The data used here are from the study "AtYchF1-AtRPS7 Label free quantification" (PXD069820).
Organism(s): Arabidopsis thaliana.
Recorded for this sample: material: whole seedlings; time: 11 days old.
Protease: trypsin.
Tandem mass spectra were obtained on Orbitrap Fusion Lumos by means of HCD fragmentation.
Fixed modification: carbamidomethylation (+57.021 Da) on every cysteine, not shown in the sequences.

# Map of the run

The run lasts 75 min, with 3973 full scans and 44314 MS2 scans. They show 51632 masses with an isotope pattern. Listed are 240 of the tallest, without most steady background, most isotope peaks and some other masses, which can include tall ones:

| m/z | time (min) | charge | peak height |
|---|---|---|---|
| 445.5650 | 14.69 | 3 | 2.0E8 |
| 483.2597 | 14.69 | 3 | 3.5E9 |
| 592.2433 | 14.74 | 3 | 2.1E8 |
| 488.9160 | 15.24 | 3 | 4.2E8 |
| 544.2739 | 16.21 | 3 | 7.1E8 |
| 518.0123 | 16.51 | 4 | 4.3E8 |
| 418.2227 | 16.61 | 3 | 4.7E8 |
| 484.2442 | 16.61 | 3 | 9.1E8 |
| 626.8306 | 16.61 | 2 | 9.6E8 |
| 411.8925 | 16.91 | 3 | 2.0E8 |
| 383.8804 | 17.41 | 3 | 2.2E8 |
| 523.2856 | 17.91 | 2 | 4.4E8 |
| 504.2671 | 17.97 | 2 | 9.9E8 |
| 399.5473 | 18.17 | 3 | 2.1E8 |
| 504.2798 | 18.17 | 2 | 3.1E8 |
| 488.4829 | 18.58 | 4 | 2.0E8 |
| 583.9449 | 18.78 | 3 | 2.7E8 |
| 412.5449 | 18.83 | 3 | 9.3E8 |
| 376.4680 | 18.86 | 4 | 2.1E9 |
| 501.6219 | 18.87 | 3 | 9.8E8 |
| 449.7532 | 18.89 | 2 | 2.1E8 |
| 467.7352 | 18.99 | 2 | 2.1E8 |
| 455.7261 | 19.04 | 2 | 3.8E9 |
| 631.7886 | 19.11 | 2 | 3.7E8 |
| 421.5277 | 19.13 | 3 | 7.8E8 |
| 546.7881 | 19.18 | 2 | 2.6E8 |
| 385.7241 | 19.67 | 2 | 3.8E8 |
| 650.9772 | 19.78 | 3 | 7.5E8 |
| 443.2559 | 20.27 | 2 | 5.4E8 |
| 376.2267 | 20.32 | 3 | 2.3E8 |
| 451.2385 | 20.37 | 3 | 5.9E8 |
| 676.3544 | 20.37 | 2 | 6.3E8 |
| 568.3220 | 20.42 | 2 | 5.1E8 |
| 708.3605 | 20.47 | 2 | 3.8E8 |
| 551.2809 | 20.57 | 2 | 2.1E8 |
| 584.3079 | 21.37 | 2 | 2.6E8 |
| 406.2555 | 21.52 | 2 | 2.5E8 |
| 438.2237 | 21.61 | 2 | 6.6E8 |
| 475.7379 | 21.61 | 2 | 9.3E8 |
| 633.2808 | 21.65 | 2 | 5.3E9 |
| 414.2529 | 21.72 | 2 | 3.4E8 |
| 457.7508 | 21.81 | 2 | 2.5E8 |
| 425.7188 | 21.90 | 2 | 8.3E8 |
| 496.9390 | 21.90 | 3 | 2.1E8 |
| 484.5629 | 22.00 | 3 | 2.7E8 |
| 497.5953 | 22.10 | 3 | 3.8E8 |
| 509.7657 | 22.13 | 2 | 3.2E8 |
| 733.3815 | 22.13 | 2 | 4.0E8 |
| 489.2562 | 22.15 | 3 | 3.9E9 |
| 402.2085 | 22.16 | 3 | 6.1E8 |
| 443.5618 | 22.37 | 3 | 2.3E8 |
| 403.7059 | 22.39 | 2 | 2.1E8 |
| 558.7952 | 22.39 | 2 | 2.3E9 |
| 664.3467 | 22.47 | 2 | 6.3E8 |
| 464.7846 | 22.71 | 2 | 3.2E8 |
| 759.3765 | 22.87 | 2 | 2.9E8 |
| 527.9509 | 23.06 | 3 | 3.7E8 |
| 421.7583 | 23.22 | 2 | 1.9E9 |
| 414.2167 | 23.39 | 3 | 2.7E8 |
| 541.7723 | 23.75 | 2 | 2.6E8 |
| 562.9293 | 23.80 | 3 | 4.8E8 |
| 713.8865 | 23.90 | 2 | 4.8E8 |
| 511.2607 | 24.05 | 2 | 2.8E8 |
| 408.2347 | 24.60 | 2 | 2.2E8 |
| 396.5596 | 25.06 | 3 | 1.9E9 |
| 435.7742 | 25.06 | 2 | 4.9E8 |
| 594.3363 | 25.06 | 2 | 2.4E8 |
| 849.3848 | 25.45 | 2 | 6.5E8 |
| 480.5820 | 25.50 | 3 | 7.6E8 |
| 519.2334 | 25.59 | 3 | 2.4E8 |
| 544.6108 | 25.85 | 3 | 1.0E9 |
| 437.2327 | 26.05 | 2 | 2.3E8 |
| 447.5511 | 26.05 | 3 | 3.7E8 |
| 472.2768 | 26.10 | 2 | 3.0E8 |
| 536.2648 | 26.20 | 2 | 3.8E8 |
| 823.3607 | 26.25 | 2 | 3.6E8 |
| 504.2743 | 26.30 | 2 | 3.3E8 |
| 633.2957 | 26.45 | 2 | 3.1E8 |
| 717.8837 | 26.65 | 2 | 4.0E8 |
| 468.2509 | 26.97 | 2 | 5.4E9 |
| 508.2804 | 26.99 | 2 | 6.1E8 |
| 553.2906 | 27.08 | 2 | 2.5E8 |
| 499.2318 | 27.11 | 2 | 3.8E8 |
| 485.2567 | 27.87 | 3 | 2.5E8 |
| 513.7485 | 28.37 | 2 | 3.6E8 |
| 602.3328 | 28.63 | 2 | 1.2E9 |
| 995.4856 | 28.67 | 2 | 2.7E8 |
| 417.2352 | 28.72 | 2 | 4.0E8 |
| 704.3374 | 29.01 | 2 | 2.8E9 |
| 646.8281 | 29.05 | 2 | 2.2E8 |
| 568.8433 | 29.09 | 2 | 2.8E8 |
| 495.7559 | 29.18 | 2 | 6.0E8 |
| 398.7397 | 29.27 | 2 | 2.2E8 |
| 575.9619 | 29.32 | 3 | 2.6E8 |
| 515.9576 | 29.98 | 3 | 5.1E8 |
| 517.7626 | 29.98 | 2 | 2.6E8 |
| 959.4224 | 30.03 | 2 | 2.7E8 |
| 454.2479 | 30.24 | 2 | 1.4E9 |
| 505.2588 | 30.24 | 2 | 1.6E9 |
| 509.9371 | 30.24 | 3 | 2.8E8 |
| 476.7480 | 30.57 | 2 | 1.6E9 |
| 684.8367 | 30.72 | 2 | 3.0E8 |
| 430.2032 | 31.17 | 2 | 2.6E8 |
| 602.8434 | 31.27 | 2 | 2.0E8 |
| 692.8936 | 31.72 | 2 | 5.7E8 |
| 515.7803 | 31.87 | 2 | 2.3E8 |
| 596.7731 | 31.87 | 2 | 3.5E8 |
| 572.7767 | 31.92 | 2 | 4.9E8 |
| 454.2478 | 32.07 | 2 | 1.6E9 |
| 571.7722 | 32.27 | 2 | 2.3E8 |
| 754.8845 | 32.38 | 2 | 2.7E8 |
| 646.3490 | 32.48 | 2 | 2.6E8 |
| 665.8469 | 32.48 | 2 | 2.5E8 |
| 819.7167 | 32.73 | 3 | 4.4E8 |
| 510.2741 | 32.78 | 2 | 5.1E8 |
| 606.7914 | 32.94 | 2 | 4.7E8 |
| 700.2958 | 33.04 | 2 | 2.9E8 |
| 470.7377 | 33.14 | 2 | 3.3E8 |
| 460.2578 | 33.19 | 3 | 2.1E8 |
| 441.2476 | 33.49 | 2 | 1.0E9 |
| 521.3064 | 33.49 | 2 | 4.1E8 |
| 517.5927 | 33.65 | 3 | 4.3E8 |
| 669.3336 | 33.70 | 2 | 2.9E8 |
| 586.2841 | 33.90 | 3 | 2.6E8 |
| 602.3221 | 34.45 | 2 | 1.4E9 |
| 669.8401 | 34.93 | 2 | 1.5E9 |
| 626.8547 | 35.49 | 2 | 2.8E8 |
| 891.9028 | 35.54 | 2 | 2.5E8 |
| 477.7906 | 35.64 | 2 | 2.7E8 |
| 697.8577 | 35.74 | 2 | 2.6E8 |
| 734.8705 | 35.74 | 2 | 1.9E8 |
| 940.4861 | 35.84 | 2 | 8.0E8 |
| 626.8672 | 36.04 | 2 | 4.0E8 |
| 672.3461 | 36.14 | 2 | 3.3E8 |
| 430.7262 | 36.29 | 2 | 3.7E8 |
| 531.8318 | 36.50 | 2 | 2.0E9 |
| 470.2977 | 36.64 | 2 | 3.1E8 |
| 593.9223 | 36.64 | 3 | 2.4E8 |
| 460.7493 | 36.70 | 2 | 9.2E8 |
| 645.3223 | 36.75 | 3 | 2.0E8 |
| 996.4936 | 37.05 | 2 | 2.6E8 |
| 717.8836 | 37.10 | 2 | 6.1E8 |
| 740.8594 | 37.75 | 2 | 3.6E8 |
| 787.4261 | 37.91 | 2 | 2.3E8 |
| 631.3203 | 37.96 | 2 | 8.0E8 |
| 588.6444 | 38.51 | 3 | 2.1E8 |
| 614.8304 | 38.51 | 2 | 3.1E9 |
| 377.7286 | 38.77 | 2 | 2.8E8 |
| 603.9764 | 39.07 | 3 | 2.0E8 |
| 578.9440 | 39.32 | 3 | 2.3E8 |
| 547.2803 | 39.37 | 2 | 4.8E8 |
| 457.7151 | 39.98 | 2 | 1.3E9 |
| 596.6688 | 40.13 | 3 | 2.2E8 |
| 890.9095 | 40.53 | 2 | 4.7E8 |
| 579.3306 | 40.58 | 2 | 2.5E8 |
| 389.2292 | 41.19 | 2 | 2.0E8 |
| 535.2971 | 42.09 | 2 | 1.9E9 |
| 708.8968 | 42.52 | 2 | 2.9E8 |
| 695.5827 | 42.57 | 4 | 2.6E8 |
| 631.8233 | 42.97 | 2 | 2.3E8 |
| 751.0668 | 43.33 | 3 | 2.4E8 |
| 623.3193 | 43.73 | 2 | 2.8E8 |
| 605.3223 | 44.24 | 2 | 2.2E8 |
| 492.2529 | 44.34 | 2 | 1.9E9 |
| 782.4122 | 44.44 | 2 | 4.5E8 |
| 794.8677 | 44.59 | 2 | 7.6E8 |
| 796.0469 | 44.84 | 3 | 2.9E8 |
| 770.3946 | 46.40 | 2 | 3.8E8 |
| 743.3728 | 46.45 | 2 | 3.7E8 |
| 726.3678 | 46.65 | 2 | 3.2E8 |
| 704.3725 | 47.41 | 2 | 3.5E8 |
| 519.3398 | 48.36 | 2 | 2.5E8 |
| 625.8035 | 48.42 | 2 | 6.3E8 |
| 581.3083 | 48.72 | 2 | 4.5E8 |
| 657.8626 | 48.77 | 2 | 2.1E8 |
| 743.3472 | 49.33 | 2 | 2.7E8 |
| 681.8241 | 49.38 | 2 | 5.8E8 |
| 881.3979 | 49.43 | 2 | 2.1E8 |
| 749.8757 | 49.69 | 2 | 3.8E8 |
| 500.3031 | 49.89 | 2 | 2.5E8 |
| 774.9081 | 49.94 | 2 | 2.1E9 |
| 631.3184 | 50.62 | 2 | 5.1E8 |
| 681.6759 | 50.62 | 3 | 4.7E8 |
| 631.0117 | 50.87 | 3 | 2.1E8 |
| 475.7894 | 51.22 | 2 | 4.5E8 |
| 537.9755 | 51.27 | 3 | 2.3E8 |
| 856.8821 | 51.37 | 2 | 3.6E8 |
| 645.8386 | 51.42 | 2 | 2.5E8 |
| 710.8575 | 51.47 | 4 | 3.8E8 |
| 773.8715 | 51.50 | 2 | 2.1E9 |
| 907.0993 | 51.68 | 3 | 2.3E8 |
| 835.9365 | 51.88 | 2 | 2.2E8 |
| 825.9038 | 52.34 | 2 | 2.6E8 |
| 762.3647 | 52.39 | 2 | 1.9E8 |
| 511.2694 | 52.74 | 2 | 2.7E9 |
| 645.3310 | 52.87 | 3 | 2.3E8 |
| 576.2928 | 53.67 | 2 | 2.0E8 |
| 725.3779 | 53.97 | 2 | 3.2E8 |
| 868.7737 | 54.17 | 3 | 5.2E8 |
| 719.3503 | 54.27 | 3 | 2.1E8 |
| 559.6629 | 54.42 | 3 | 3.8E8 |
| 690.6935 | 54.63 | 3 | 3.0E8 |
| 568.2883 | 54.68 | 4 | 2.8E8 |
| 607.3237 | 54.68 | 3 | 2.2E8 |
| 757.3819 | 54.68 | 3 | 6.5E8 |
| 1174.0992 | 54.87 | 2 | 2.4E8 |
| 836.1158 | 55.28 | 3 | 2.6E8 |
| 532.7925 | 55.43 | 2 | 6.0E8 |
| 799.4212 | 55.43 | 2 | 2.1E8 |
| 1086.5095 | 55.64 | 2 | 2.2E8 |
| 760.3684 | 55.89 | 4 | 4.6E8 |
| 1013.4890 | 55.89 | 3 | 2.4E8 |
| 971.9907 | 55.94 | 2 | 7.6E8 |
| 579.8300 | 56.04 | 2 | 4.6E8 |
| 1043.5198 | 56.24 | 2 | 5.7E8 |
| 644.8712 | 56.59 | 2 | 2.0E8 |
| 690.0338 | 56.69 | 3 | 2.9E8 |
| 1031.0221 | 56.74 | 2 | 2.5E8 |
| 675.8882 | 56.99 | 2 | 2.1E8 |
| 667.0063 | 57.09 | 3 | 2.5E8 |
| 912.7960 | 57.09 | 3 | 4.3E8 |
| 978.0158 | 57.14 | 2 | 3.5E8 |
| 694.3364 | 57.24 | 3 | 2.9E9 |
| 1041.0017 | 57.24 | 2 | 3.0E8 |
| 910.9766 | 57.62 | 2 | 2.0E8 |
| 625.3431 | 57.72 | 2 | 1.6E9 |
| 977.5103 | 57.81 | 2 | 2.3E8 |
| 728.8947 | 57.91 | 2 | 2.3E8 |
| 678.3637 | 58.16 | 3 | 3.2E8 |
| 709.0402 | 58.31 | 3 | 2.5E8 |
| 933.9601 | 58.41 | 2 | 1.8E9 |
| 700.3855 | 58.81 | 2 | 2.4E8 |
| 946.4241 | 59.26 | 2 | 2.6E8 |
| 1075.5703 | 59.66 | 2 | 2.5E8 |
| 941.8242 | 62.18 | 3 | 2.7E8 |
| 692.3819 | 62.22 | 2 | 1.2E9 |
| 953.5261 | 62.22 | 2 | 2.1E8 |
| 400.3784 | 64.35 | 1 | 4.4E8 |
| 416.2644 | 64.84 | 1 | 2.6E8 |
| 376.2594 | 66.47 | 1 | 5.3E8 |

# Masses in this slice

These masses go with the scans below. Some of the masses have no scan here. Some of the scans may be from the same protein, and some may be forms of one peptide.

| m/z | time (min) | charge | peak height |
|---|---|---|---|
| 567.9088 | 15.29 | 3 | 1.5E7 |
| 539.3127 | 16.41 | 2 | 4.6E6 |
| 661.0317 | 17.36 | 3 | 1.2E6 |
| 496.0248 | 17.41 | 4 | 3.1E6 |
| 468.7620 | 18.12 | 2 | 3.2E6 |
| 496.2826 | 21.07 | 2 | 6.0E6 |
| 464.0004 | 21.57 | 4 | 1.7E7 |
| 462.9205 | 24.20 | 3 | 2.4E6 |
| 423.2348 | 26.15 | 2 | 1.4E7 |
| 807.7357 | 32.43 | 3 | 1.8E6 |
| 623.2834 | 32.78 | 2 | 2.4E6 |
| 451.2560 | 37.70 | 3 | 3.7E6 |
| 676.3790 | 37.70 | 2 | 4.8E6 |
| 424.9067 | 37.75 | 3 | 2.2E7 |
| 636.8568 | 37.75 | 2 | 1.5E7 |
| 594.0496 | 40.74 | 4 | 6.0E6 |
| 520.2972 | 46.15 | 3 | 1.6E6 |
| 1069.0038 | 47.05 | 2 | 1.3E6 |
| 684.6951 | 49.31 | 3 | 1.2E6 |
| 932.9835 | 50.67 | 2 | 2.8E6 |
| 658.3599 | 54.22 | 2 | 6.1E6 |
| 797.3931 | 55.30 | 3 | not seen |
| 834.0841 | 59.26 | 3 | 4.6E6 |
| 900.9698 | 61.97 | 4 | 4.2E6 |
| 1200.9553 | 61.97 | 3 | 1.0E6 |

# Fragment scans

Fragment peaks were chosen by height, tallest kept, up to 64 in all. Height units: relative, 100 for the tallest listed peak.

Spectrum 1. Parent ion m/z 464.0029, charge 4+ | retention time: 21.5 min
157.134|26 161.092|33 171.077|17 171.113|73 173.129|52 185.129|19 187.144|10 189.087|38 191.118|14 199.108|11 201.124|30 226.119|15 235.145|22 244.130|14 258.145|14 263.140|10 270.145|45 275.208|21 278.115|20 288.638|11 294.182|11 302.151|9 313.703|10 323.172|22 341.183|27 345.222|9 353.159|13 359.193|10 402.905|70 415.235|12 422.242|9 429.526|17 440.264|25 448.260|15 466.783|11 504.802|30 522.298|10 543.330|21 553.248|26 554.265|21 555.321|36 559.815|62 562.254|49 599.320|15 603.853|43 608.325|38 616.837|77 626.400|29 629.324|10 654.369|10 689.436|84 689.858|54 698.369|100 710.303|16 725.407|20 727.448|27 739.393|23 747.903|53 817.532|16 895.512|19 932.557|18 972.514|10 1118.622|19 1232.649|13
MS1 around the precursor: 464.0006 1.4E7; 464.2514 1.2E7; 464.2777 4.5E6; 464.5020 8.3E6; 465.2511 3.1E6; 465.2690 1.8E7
Potential peptides:
#1 AVSTVYNGEDKPGFLKK	very high
From: Rhodanese-like domain-containing protein 4, chloroplastic (STR4, Q9M158)
Peaks accounted for: int(ST-CO) at 161.092, int(ST-H2O) at 171.077, b2 at 171.113, int(TV-CO) at 173.129, int(ST) at 189.087, int(TV) at 201.124, int(VY-CO) at 235.145, int(DK) at 244.130, b3 at 258.145, int(VY) at 263.140, y2 at 275.208, int(YN) at 278.115, int(PGF) at 302.151, b4-H2O at 341.183, y6++ at 345.222, b4 at 359.193, int(PGFL) at 415.235, y8++ at 466.783, y9-H2O++ at 522.298, int(PGFLK) at 543.330, y10++ at 559.815, y11-NH3++ at 608.325, y11++ at 616.837, y6 at 689.436, y12-NH3++ at 689.858, y12++ at 698.369, y13-NH3++ at 739.393, y13++ at 747.903, y7 at 817.532, y8 at 932.557, y10 at 1118.622

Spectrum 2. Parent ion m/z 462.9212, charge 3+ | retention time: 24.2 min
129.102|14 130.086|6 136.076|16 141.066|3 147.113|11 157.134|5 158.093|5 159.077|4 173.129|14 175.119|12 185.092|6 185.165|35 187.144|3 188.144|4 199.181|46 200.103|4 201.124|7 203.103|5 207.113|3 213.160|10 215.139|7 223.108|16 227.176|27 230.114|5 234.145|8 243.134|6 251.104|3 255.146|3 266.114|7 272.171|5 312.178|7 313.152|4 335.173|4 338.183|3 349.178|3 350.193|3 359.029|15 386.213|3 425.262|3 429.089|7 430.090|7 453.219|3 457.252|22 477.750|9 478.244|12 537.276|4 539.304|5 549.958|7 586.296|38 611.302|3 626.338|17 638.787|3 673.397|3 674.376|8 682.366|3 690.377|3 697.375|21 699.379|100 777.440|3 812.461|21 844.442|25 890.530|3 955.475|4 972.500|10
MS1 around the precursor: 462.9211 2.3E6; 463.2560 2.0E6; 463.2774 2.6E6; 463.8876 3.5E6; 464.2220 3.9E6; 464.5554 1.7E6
Potential peptides:
#1 VITTQFASNIHR	very high
From: Ribonuclease J (RNJ, Q84W56)
Peaks accounted for: y1-NH3 at 158.093, y1 at 175.119, a2 at 185.165, b2 at 213.160, y2 at 312.178, y3 at 425.262, y8-H2O++ at 477.750, y8-NH3++ at 478.244, y9++ at 537.276, y4 at 539.304, y5 at 626.338, b6 at 690.377, y6 at 697.375, y7 at 844.442, y8-NH3 at 955.475, y8 at 972.500
Probable co-eluting peptide: ILLEANPR, 2+, precursor 463.28. Ions: b2 at 227.176, y2 at 272.171, y3 at 386.213, y4 at 457.252, y5 at 586.296, y6 at 699.379, y7 at 812.461

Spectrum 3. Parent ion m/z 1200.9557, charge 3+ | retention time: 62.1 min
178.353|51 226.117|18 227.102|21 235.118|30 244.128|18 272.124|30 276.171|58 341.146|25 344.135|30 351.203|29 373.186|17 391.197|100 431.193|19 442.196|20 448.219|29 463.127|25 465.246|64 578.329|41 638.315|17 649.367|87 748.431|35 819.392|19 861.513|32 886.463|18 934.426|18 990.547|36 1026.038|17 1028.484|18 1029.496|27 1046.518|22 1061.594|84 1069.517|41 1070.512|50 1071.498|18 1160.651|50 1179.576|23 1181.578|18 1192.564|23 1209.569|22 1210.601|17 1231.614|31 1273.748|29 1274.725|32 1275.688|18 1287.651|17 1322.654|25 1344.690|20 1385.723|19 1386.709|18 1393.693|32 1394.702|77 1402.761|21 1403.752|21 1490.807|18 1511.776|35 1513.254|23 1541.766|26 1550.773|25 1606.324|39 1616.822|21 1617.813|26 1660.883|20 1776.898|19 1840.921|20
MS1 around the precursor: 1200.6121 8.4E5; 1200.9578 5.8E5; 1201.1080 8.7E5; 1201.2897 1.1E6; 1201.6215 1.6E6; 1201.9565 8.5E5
Potential peptides:
#1 FKDPENTTLYILDKFDGNSELVAELVALNGFK	very high
From: Rhodanese-like domain-containing protein 4, chloroplastic (STR4, Q9M158)
Peaks accounted for: int(PE) at 227.102, int(KD) at 244.128, b2 at 276.171, int(PEN) at 341.146, y3 at 351.203, b3-H2O at 373.186, b3 at 391.197, y4-NH3 at 448.219, y4 at 465.246, y5 at 578.329, y6 at 649.367, y7 at 748.431, y8 at 861.513, y9 at 990.547, y19++ at 1026.038, b9-H2O at 1028.484, b9-NH3 at 1029.496, b9 at 1046.518, y10 at 1061.594, y11 at 1160.651, a10 at 1181.578, b10-NH3 at 1192.564, b10 at 1209.569, y12 at 1273.748, b11 at 1322.654, b13 at 1550.773, b29-H2O++ at 1616.822, y16 at 1660.883

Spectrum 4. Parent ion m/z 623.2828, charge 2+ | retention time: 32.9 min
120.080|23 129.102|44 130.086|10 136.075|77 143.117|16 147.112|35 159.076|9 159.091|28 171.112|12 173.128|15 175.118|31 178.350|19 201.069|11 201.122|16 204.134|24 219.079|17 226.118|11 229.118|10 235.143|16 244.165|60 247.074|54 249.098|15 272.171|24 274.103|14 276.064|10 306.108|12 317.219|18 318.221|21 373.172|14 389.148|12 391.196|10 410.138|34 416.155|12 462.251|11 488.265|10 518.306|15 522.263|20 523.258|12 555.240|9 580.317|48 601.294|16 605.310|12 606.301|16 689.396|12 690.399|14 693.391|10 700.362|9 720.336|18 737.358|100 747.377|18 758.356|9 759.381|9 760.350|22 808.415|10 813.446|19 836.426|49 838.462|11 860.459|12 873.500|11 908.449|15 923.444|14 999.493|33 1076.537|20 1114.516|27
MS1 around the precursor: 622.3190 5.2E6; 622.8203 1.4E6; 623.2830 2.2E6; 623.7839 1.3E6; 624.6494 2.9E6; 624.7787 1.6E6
Potential peptides:
#1 MDYVNTAFER	very high
From: Cinnamyl alcohol dehydrogenase 5 (CAD5, O49482)
Peaks accounted for: Imm-F at 120.080, Imm-Y at 136.075, y1 at 175.118, a2 at 219.079, b2 at 247.074, b3 at 410.138, y4 at 522.263, y5-H2O at 605.310, y6-NH3 at 720.336, y6 at 737.358, y7 at 836.426, y8 at 999.493, y9 at 1114.516

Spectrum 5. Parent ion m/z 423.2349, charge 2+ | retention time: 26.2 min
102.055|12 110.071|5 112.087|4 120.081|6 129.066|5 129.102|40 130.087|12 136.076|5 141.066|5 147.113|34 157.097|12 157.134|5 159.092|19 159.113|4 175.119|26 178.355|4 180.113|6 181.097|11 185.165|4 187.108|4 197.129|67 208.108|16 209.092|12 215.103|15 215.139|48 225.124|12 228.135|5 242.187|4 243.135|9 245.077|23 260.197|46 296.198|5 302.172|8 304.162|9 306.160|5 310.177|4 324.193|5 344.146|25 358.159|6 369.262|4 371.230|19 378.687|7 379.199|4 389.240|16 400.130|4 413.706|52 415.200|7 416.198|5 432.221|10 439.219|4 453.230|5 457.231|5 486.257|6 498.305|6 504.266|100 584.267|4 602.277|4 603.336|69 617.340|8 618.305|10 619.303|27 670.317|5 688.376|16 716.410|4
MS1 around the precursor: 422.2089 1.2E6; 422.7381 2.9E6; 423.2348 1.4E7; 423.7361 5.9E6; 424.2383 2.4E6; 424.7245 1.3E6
Potential peptides:
#1 ELVDELK	very high
From: Rhodanese-like domain-containing protein 4, chloroplastic (STR4, Q9M158)
Peaks accounted for: a1 at 102.055, y1-H2O at 129.102, y1-NH3 at 130.087, y1 at 147.113, int(VD-CO) at 187.108, int(VD) at 215.103, a2 at 215.139, b2-H2O at 225.124, y2-H2O at 242.187, b2 at 243.135, int(DE) at 245.077, y2 at 260.197, y5++ at 302.172, b3-H2O at 324.193, int(VDE) at 344.146, int(DEL) at 358.159, y3-H2O at 371.230, y3 at 389.240, b4-H2O at 439.219, b4 at 457.231, y4-H2O at 486.257, y4 at 504.266, y5 at 603.336

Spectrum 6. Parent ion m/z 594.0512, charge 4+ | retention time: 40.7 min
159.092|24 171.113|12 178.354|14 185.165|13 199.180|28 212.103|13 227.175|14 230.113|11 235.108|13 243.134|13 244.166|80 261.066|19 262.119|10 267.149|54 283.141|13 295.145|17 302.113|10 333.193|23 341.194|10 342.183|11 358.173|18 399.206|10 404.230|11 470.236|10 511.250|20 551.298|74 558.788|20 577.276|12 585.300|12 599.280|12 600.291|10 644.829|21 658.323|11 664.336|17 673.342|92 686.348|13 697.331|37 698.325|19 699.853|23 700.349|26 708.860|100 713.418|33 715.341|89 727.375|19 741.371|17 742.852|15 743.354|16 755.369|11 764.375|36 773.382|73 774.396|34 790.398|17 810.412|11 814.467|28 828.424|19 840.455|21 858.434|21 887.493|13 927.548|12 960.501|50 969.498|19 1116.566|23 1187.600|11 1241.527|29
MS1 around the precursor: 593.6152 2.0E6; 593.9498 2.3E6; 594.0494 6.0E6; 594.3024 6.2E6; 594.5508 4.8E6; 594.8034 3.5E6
Potential peptides:
#1 QTSPPFGLEAGTAFELKEEGHK	very high
From: PYK10-binding protein 2 (PBP2, O04313)
Peaks accounted for: int(GL) at 171.113, b2-H2O at 212.103, b2 at 230.113, int(LE) at 243.134, y2-NH3 at 267.149, y3 at 341.194, int(PPF) at 342.183, int(PPFG) at 399.206, y4 at 470.236, b5 at 511.250, y9++ at 558.788, y10-H2O++ at 585.300, y5 at 599.280, y11++ at 644.829, b6 at 658.323, y12-H2O++ at 664.336, y12++ at 673.342, y19+++ at 686.348, b7-H2O at 697.331, y13-H2O++ at 699.853, y13-NH3++ at 700.349, y13++ at 708.860, b7 at 715.341, y6 at 727.375, y14-H2O++ at 764.375, y14++ at 773.382, b8-H2O at 810.412, b8 at 828.424, y7 at 840.455, y16++ at 858.434, y8 at 969.498, y9 at 1116.566, y10 at 1187.600

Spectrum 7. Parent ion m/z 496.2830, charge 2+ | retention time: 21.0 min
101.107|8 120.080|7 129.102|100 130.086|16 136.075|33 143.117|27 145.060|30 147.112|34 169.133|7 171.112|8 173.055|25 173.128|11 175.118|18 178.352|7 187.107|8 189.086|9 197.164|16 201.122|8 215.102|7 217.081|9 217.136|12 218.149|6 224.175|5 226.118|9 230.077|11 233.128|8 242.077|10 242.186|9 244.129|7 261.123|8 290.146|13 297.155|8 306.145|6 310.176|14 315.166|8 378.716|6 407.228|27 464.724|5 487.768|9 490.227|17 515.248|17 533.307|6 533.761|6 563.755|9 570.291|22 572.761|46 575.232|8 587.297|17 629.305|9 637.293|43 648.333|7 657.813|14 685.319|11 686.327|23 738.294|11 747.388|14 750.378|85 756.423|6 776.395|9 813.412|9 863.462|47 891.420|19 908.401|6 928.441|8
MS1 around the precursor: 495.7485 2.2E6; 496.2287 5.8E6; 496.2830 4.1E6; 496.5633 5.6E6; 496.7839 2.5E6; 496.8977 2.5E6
Potential peptides:
#1 KLLFAEDR	very high
From: Rhodanese-like domain-containing protein 4, chloroplastic (STR4, Q9M158)
Peaks accounted for: a1 at 101.107, Imm-F at 120.080, y1 at 175.118, b2-H2O at 224.175, b2 at 242.186, y2 at 290.146, p-NH3++ at 487.768, y4 at 490.227, y5 at 637.293, y6 at 750.378, y7 at 863.462

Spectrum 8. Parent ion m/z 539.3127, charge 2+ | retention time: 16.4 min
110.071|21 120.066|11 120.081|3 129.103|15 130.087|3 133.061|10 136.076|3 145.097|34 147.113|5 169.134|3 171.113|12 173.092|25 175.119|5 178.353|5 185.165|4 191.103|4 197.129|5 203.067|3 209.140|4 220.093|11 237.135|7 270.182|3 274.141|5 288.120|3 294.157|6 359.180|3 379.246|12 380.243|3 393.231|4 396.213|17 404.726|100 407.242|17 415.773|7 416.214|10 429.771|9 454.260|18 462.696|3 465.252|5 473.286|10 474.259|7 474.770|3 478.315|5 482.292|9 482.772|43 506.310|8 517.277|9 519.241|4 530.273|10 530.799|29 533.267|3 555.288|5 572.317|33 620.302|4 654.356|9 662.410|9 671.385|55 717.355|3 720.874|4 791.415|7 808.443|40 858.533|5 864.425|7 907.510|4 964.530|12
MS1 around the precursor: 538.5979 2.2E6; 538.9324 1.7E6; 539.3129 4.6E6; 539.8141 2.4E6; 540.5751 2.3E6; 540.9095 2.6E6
Potential peptides:
#1 IGVHVRPVSN	very high
From: PYK10-binding protein 2 (PBP2, O04313)
Peaks accounted for: Imm-H at 110.071, y1 at 133.061, int(PV-CO) at 169.134, b2 at 171.113, int(PV) at 197.129, y2-NH3 at 203.067, int(VH-CO) at 209.140, y2 at 220.093, int(VH) at 237.135, b3 at 270.182, int(GVH) at 294.157, a4 at 379.246, y7-NH3++ at 396.213, y7++ at 404.726, b4 at 407.242, y4 at 416.214, b8++ at 429.771, y8++ at 454.260, b9++ at 473.286, y9-NH3++ at 474.259, a5 at 478.315, y9++ at 482.772, b5 at 506.310, p-NH3++ at 530.799, y5-NH3 at 555.288, y5 at 572.317, y6-NH3 at 654.356, b6 at 662.410, y6 at 671.385, y7-NH3 at 791.415, y7 at 808.443, b8 at 858.533, y8 at 907.510, y9 at 964.530

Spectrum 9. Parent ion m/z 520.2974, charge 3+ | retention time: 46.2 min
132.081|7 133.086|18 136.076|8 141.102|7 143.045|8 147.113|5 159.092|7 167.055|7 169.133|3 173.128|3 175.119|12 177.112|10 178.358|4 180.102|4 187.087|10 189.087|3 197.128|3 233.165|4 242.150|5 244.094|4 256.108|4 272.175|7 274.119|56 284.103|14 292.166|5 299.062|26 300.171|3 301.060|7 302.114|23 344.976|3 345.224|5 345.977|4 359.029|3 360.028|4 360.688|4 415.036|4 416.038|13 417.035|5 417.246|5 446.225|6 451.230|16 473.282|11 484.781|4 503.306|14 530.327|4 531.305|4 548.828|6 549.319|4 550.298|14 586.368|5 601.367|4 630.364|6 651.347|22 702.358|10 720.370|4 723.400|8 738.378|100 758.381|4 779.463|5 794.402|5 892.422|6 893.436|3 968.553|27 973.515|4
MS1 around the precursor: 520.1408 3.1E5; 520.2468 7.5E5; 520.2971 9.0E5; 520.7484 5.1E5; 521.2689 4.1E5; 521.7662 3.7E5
Potential peptides:
#1 IWYKPDGLIQGLR	very high
From: PYK10-binding protein 2 (PBP2, O04313)
Peaks accounted for: Imm-Y at 136.076, Imm-W at 159.092, y1 at 175.119, a2 at 272.175, b2 at 300.171, y3 at 345.224, y4 at 473.282, y9++ at 484.781, y10++ at 548.828, y5 at 586.368, y11++ at 630.364, y12++ at 723.400, y9 at 968.553, b8 at 973.515

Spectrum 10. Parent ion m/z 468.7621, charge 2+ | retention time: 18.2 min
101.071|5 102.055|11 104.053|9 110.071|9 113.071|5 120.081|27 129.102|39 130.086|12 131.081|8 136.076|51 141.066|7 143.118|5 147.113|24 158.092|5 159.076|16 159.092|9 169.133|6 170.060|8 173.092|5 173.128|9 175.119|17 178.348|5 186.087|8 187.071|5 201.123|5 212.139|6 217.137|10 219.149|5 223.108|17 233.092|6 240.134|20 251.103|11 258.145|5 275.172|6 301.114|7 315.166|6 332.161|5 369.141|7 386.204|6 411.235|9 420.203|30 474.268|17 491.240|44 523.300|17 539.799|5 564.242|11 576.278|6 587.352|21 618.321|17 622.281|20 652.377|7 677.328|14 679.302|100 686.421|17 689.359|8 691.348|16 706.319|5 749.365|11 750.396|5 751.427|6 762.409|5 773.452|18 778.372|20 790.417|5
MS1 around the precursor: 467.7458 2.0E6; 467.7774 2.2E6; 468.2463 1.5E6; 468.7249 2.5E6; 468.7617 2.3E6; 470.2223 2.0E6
Potential peptides:
#1 YSVLAQGAK	very high
From: Heterodimeric geranylgeranyl pyrophosphate synthase small subunit, chloroplastic (GGR, Q39108)
Peaks accounted for: Imm-Q at 101.071, y1-H2O at 129.102, y1-NH3 at 130.086, Imm-Y at 136.076, y1 at 147.113, y2-NH3 at 201.123, a2 at 223.108, b2-H2O at 233.092, b2 at 251.103, y3-NH3 at 258.145, y3 at 275.172, b3-H2O at 332.161, y4-NH3 at 386.204, y5 at 474.268, y6 at 587.352, y7 at 686.421, y8 at 773.452, b8 at 790.417
Probable co-eluting peptide: GTVGMAGMGR, 2+, precursor 468.72. Ions: b2 at 159.076, y1 at 175.119, b4 at 315.166, y4 at 420.203, y5 at 491.240, y6 at 622.281, y7 at 679.302, y8 at 778.372

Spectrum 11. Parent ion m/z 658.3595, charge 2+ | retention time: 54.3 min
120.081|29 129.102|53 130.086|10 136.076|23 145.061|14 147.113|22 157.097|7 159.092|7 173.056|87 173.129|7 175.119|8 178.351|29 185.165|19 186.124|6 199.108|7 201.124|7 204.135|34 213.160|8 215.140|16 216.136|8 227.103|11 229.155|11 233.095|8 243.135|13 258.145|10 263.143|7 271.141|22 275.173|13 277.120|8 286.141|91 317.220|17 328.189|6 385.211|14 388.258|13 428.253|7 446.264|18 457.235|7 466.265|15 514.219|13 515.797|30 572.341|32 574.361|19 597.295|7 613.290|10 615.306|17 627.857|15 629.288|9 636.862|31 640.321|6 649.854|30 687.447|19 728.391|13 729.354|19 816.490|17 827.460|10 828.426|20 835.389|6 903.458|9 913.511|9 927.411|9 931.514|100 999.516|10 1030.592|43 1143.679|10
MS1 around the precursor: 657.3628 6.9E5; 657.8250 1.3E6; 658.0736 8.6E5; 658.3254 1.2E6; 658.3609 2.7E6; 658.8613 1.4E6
Potential peptides:
#1 (+43.01)-ELVDELKEIGK	high
From: Rhodanese-like domain-containing protein 4, chloroplastic (STR4, Q9M158)
Peaks accounted for: y1-H2O at 129.102, y1-NH3 at 130.086, a1 at 145.061, y1 at 147.113, b1 at 173.056, int(LV-CO) at 185.165, y2-H2O at 186.124, y2 at 204.135, int(LV) at 213.160, int(EL-CO) at 215.140, int(EL) at 243.135, a2 at 258.145, b2 at 286.141, y3 at 317.220, int(LVD) at 328.189, b3 at 385.211, y4-H2O at 428.253, y4 at 446.264, int(LVDE) at 457.235, y8++ at 466.265, y9++ at 515.797, y10++ at 572.341, y5 at 574.361, b5 at 629.288, p-NH3++ at 649.854, y6 at 687.447, y7 at 816.490, y8-H2O at 913.511, y8 at 931.514, b8 at 999.516, y9 at 1030.592, y10 at 1143.679

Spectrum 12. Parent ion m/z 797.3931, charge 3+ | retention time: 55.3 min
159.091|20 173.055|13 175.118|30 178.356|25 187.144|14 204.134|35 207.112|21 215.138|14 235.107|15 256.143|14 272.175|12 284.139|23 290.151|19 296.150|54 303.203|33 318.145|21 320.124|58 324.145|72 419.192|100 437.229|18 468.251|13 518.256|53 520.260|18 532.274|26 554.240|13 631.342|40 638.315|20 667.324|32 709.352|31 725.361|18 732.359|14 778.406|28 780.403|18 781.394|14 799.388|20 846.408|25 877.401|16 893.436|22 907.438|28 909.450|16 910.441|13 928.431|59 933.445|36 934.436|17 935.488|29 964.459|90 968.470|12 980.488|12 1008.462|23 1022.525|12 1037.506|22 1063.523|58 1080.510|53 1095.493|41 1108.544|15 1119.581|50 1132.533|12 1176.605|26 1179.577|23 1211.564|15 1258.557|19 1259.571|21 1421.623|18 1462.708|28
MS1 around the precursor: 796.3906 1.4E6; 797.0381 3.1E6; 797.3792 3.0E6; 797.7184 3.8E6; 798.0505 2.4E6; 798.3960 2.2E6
Potential peptides: no confident match

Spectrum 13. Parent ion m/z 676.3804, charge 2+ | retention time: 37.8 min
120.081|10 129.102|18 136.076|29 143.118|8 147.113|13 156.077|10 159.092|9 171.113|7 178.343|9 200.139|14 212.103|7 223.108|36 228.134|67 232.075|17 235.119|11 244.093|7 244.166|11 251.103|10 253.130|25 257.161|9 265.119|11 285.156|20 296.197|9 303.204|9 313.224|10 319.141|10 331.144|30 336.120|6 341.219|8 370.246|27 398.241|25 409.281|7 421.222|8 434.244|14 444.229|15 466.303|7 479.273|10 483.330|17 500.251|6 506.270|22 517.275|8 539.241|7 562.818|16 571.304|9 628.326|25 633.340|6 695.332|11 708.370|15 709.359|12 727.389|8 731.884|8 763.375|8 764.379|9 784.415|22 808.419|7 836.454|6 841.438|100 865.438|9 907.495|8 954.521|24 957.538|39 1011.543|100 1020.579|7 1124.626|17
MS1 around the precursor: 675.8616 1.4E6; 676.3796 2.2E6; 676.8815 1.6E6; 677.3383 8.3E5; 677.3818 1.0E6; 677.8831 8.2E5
Potential peptides:
#1 GGILGLGGVGHMGVK	very high
From: Cinnamyl alcohol dehydrogenase 5 (CAD5, O49482) (or a close relative)
Peaks accounted for: y1-H2O at 129.102, int(GI-CO) at 143.118, y1 at 147.113, int(GI) at 171.113, a3 at 200.139, b3 at 228.134, int(GLGG) at 285.156, y3 at 303.204, a4 at 313.224, b4 at 341.219, a5 at 370.246, b5 at 398.241, y9++ at 421.222, y4 at 434.244, y11++ at 506.270, y12++ at 562.818, y5 at 571.304, y6 at 628.326, y7 at 727.389, y8 at 784.415, y9 at 841.438, y10 at 954.521, y11 at 1011.543, y12 at 1124.626

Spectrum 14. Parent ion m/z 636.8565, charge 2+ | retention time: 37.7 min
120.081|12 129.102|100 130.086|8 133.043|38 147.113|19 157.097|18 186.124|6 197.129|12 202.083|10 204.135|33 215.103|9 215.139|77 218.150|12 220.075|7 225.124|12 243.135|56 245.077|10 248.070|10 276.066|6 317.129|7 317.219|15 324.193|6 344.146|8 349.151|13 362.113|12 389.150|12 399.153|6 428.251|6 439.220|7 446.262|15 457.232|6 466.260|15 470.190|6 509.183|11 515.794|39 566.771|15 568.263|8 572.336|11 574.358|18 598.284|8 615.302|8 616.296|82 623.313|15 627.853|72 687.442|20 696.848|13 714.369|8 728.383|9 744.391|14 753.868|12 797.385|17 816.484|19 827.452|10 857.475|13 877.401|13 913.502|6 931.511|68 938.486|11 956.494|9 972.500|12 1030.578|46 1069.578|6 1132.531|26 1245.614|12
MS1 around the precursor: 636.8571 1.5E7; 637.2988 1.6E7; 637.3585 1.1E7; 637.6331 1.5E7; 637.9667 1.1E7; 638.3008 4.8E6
Against scan 11, the neutral mass is about 43.01 Da lighter. Recurring here: that scan's y5, y6, y7, y8, y8++, y9, y9++ and y10++. Shifted by that mass: scan 11's b2 to 243.135, b8 to 956.494.
Potential peptides:
#1 ELVDELKEIGK	very high
From: Rhodanese-like domain-containing protein 4, chloroplastic (STR4, Q9M158)
Peaks accounted for: y1-H2O at 129.102, y1-NH3 at 130.086, y1 at 147.113, y2-H2O at 186.124, y2 at 204.135, int(VD) at 215.103, a2 at 215.139, b2-H2O at 225.124, b2 at 243.135, int(DE) at 245.077, y3 at 317.219, b3-H2O at 324.193, int(VDE) at 344.146, y4-H2O at 428.251, b4-H2O at 439.220, y4 at 446.262, b4 at 457.232, y8++ at 466.260, y9++ at 515.794, b5-H2O at 568.263, y10++ at 572.336, y5 at 574.358, p-H2O++ at 627.853, y6 at 687.442, y7 at 816.484, b7 at 827.452, y8-H2O at 913.502, y8 at 931.511, b8-H2O at 938.486, b8 at 956.494, y9 at 1030.578, b9 at 1069.578
Probable co-eluting peptide: GVCSNFLCDLKPGDEAK, 3+, precursor 637.30. Ions: b2 at 157.097, y2 at 218.150, b3 at 317.129, y6 at 616.296, y7 at 744.391, y8 at 857.475, y9 at 972.500, y10 at 1132.531, y11 at 1245.614

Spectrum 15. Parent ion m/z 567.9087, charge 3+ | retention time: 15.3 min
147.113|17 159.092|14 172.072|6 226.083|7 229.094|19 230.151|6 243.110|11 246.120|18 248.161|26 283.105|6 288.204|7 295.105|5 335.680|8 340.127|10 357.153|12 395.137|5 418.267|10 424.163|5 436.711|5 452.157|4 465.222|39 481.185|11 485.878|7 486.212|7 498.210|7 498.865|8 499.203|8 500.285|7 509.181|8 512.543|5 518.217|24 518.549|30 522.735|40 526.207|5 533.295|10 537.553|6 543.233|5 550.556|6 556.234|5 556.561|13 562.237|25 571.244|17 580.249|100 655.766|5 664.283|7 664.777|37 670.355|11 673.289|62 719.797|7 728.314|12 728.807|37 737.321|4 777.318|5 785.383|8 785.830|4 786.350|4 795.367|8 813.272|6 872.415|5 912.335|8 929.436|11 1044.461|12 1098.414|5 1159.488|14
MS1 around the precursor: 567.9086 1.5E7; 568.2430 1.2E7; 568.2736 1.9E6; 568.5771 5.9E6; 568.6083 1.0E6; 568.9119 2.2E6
Potential peptides:
#1 GGNQWDDGSDHDAVTK	very high
From: PYK10-binding protein 2 (PBP2, O04313)
Peaks accounted for: y1 at 147.113, Imm-W at 159.092, int(GN) at 172.072, b3 at 229.094, y2-H2O at 230.151, int(NQ) at 243.110, y2 at 248.161, y6++ at 335.680, b4-NH3 at 340.127, b4 at 357.153, y4 at 418.267, y8++ at 436.711, y9++ at 465.222, int(GNQW) at 486.212, y10++ at 522.735, b5-NH3 at 526.207, y5 at 533.295, b5 at 543.233, p-NH3+++ at 562.237, y11-H2O++ at 571.244, y11++ at 580.249, y12-H2O++ at 664.283, y12-NH3++ at 664.777, y6 at 670.355, y12++ at 673.289, y13-H2O++ at 728.314, y13-NH3++ at 728.807, y13++ at 737.321, y7 at 785.383, y14-NH3++ at 785.830, y8 at 872.415, y9 at 929.436, y10 at 1044.461, y11 at 1159.488

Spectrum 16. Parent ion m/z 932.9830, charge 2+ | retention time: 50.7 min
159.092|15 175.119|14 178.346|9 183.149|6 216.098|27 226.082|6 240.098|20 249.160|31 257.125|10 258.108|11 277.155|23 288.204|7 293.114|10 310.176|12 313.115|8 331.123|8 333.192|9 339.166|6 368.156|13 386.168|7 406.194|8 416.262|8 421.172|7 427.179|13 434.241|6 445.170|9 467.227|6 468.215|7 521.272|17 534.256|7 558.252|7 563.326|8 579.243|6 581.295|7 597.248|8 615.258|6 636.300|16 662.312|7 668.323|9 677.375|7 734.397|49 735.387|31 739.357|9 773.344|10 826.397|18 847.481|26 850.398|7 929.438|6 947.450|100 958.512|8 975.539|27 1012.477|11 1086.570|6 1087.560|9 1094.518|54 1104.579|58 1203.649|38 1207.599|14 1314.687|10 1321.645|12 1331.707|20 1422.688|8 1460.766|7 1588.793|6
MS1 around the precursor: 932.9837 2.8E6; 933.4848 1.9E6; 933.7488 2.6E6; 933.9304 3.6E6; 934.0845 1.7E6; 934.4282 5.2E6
Potential peptides:
#1 LYEQQVEQLGNFQLR	very high
From: Vacuolar protein sorting-associated protein 32 homolog 1 (VPS32.1, O82197)
Peaks accounted for: y1 at 175.119, a2 at 249.160, b2 at 277.155, y2 at 288.204, int(EQQ-H2O) at 368.156, int(EQQ) at 386.168, b3 at 406.194, y3 at 416.262, int(YEQ) at 421.172, b4 at 534.256, y4 at 563.326, b5 at 662.312, y5 at 677.375, y6 at 734.397, y7 at 847.481, y8-NH3 at 958.512, y8 at 975.539, y9-H2O at 1086.570, y9-NH3 at 1087.560, y9 at 1104.579, y10 at 1203.649, y11-NH3 at 1314.687, y11 at 1331.707
Probable co-eluting peptide: SQNDTNLFPDVDSTWK, 2+, precursor 933.93. Ions: b2 at 216.098, y2 at 333.192, y3 at 434.241, b4 at 445.170, y4 at 521.272, y5 at 636.300, b7 at 773.344, y7 at 850.398, y8 at 947.450, y9 at 1094.518, y10 at 1207.599, y11 at 1321.645, y12 at 1422.688

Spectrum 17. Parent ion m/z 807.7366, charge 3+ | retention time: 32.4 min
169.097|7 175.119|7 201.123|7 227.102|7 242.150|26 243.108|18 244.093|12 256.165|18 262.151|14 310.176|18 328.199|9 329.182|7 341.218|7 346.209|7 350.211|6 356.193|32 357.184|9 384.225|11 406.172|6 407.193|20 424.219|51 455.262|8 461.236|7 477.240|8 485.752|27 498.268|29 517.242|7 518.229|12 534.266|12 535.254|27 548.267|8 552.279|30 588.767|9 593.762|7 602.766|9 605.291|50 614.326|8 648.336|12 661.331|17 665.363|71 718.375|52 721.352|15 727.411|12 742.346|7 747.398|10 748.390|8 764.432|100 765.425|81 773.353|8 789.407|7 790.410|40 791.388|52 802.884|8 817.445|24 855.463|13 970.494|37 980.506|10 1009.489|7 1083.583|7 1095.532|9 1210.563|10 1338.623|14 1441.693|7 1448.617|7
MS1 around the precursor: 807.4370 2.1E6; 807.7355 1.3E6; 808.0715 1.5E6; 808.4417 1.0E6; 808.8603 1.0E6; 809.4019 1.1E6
Potential peptides:
#1 KREEALQDLGADDYVIGSDQAK	very high
From: Cinnamyl alcohol dehydrogenase 5 (CAD5, O49482)
Peaks accounted for: y2-NH3 at 201.123, int(LGA) at 242.150, int(GAD) at 244.093, y3-H2O at 328.199, y3-NH3 at 329.182, y3 at 346.209, y4 at 461.236, b8-NH3++ at 477.240, b8++ at 485.752, y5 at 548.267, y6 at 605.291, b5 at 614.326, y7 at 718.375, b13++ at 721.352, b6 at 727.411, b14++ at 802.884, y8 at 817.445, b7 at 855.463, b8 at 970.494, y9 at 980.506, b9 at 1083.583, y10 at 1095.532, y11 at 1210.563, y13 at 1338.623, b13 at 1441.693

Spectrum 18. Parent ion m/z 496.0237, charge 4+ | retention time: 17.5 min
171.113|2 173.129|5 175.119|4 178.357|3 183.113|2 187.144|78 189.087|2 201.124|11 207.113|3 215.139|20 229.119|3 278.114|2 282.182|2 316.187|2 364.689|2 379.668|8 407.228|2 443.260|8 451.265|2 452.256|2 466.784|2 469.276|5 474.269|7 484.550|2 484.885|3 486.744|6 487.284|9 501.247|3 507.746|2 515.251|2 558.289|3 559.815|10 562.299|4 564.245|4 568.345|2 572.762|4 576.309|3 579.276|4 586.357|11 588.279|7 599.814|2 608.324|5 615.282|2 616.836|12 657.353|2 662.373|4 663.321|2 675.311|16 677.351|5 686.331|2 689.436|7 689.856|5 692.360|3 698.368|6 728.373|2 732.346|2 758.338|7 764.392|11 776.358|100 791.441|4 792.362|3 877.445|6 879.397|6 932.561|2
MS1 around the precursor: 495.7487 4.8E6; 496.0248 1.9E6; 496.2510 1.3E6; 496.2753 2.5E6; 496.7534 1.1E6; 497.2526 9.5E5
Relative to scan 1, this peptide measures about 128.08 Da heavier. Shared peaks include that scan's y6, y8, y8++, y10++, y11++ and y12++. Moved by the same mass: that scan's b4 to 487.284 (b5 here).
Potential peptides:
#1 KAVSTVYNGEDKPGFLKK	high
From: Rhodanese-like domain-containing protein 4, chloroplastic (STR4, Q9M158)
Peaks accounted for: b2-NH3 at 183.113, b3-NH3 at 282.182, y8++ at 466.784, b5-H2O at 469.276, b5 at 487.284, y10++ at 559.815, b6-H2O at 568.345, b6 at 586.357, y11-NH3++ at 608.324, y11++ at 616.836, y6 at 689.436, y12-NH3++ at 689.856, y12++ at 698.368, y8 at 932.561
Probable co-eluting peptide: TITSSYYR, 2+, precursor 495.75. Ions: y1 at 175.119, b2 at 215.139, b3 at 316.187, y3 at 501.247, y4 at 588.279, y5 at 675.311, y6 at 776.358

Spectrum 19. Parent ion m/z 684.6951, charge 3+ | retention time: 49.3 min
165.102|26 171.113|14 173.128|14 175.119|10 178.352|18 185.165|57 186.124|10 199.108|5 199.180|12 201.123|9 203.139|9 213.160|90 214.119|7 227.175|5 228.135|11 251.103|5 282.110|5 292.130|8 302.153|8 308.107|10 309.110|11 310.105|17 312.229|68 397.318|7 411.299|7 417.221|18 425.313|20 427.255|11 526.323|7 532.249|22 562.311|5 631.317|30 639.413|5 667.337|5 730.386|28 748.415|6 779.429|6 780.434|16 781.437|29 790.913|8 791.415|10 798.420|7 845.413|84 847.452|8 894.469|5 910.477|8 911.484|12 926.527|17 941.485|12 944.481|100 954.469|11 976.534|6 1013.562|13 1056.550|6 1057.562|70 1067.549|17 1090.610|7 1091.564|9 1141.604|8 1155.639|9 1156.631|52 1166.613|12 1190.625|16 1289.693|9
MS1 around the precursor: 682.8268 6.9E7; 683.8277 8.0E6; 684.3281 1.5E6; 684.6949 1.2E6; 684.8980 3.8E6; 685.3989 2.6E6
Potential peptides:
#1 AVGMLYQVVDDITEDKKK	very high
From: Heterodimeric geranylgeranyl pyrophosphate synthase small subunit, chloroplastic (GGR, Q39108)
Peaks accounted for: b2 at 171.113, b3 at 228.135, int(GML) at 302.153, y6 at 748.415, y13++ at 790.913, y13++ iso1 at 791.415, b8-NH3 at 845.413, y14++ at 847.452, y16++ at 941.485, b9-NH3 at 944.481, y8 at 976.534, y9 at 1091.564, y10 at 1190.625, y11 at 1289.693
Probable co-eluting peptide: LVVIVDVVDQNR, 2+, precursor 684.90. Ions: y1 at 175.119, b2 at 213.160, b3 at 312.229, y3 at 417.221, b4 at 425.313, y4 at 532.249, y5 at 631.317, y6 at 730.386, y9 at 1057.562, y10 at 1156.631

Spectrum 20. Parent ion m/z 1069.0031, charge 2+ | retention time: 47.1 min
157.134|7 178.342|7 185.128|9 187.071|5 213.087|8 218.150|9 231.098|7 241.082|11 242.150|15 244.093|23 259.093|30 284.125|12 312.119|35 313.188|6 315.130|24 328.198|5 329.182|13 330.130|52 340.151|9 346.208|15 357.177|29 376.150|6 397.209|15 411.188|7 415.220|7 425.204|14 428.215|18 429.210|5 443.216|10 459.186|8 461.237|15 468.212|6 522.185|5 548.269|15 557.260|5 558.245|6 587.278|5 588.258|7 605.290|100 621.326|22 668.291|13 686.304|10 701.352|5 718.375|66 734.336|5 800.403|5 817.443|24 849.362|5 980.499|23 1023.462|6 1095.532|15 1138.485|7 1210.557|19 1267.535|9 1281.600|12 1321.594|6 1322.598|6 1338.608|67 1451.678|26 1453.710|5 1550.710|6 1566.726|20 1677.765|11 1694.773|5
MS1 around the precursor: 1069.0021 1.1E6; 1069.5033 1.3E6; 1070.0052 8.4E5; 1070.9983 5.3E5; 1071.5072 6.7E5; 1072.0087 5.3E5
Compared with scan 17, the neutral mass is about 284.20 Da lighter. The peaks in common include that scan's y5, y6, y7, y8, y9, y10, y11 and y13. Shifted by that mass: that scan's b5 to 330.130 (b3 here), b6 to 443.216 (b4 here), b8 to 686.304 (b6 here).
Potential peptides:
#1 EEALQDLGADDYVIGSDQAK	very high
From: Cinnamyl alcohol dehydrogenase 5 (CAD5, O49482)
Peaks accounted for: int(AL-CO) at 157.134, int(AL) at 185.128, int(AD) at 187.071, y2 at 218.150, a2 at 231.098, b2-H2O at 241.082, int(LQ) at 242.150, int(QD) at 244.093, b2 at 259.093, b3-H2O at 312.119, int(ALQ) at 313.188, int(DQA) at 315.130, y3-H2O at 328.198, y3-NH3 at 329.182, b3 at 330.130, y3 at 346.208, int(LQD) at 357.177, a4 at 415.220, b4-H2O at 425.204, int(ALQD) at 428.215, b4 at 443.216, y4 at 461.237, y5 at 548.269, y6-H2O at 587.278, y6-NH3 at 588.258, y6 at 605.290, b6-H2O at 668.291, b6 at 686.304, y7-NH3 at 701.352, y7 at 718.375, y8 at 817.443, y9 at 980.499, y10 at 1095.532, y11 at 1210.557, y12 at 1281.600, y13-NH3 at 1321.594, y13-NH3 iso1 at 1322.598, y13 at 1338.608, y15 at 1566.726, y16-NH3 at 1677.765, y16 at 1694.773

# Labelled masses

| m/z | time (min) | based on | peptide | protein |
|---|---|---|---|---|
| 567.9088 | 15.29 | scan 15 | GGNQWDDGSDHDAVTK | PBP2 |
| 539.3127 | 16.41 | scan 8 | IGVHVRPVSN | PBP2 |
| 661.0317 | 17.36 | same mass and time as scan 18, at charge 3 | KAVSTVYNGEDKPGFLKK | STR4 |
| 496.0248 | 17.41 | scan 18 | KAVSTVYNGEDKPGFLKK | STR4 |
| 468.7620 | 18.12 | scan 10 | YSVLAQGAK | GGR |
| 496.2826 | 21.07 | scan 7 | KLLFAEDR | STR4 |
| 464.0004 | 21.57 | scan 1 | AVSTVYNGEDKPGFLKK | STR4 |
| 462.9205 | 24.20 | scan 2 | VITTQFASNIHR | RNJ |
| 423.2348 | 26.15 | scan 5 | ELVDELK | STR4 |
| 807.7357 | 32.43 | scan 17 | KREEALQDLGADDYVIGSDQAK | CAD5 |
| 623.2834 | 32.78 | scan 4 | MDYVNTAFER | CAD5 |
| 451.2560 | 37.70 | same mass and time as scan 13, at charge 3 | GGILGLGGVGHMGVK | CAD5 (or a close relative) |
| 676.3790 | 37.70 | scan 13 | GGILGLGGVGHMGVK | CAD5 (or a close relative) |
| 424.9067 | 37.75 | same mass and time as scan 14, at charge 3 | ELVDELKEIGK | STR4 |
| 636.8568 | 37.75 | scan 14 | ELVDELKEIGK | STR4 |
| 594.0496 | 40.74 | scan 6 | QTSPPFGLEAGTAFELKEEGHK | PBP2 |
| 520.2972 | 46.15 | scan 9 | IWYKPDGLIQGLR | PBP2 |
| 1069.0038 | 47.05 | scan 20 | EEALQDLGADDYVIGSDQAK | CAD5 |
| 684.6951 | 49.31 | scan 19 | AVGMLYQVVDDITEDKKK | GGR |
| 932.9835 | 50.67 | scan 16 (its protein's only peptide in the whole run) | LYEQQVEQLGNFQLR | VPS32.1 (rests on one peptide) |
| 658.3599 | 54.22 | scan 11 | (+43.01)-ELVDELKEIGK | STR4 |
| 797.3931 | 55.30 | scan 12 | unassigned | - |
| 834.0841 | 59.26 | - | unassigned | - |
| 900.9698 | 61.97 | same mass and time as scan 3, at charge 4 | FKDPENTTLYILDKFDGNSELVAELVALNGFK | STR4 |
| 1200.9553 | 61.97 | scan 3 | FKDPENTTLYILDKFDGNSELVAELVALNGFK | STR4 |

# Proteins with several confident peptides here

- Scans 1, 3, 5, 7, 11, 14 and 18: 6 peptides of Rhodanese-like domain-containing protein 4, chloroplastic (STR4, Q9M158). These scans cover residues 173-190, 195-226, 316-323 and 342-352 of its 466 residues.
- Scans 4, 13, 17 and 20: 4 peptides of Cinnamyl alcohol dehydrogenase 5 (CAD5, O49482). These scans cover residues 184-198, 216-237 and 327-336 of its 357 residues. 1 of the peptides could also come from a close relative.
- Scans 6, 8, 9 and 15: 4 peptides of PYK10-binding protein 2 (PBP2, O04313). These scans cover residues 12-27, 82-94, 251-272 and 287-296 of its 296 residues.
- Scans 10 and 19: 2 peptides of Heterodimeric geranylgeranyl pyrophosphate synthase small subunit, chloroplastic (GGR, Q39108). These scans cover residues 80-88 and 252-269 of its 326 residues.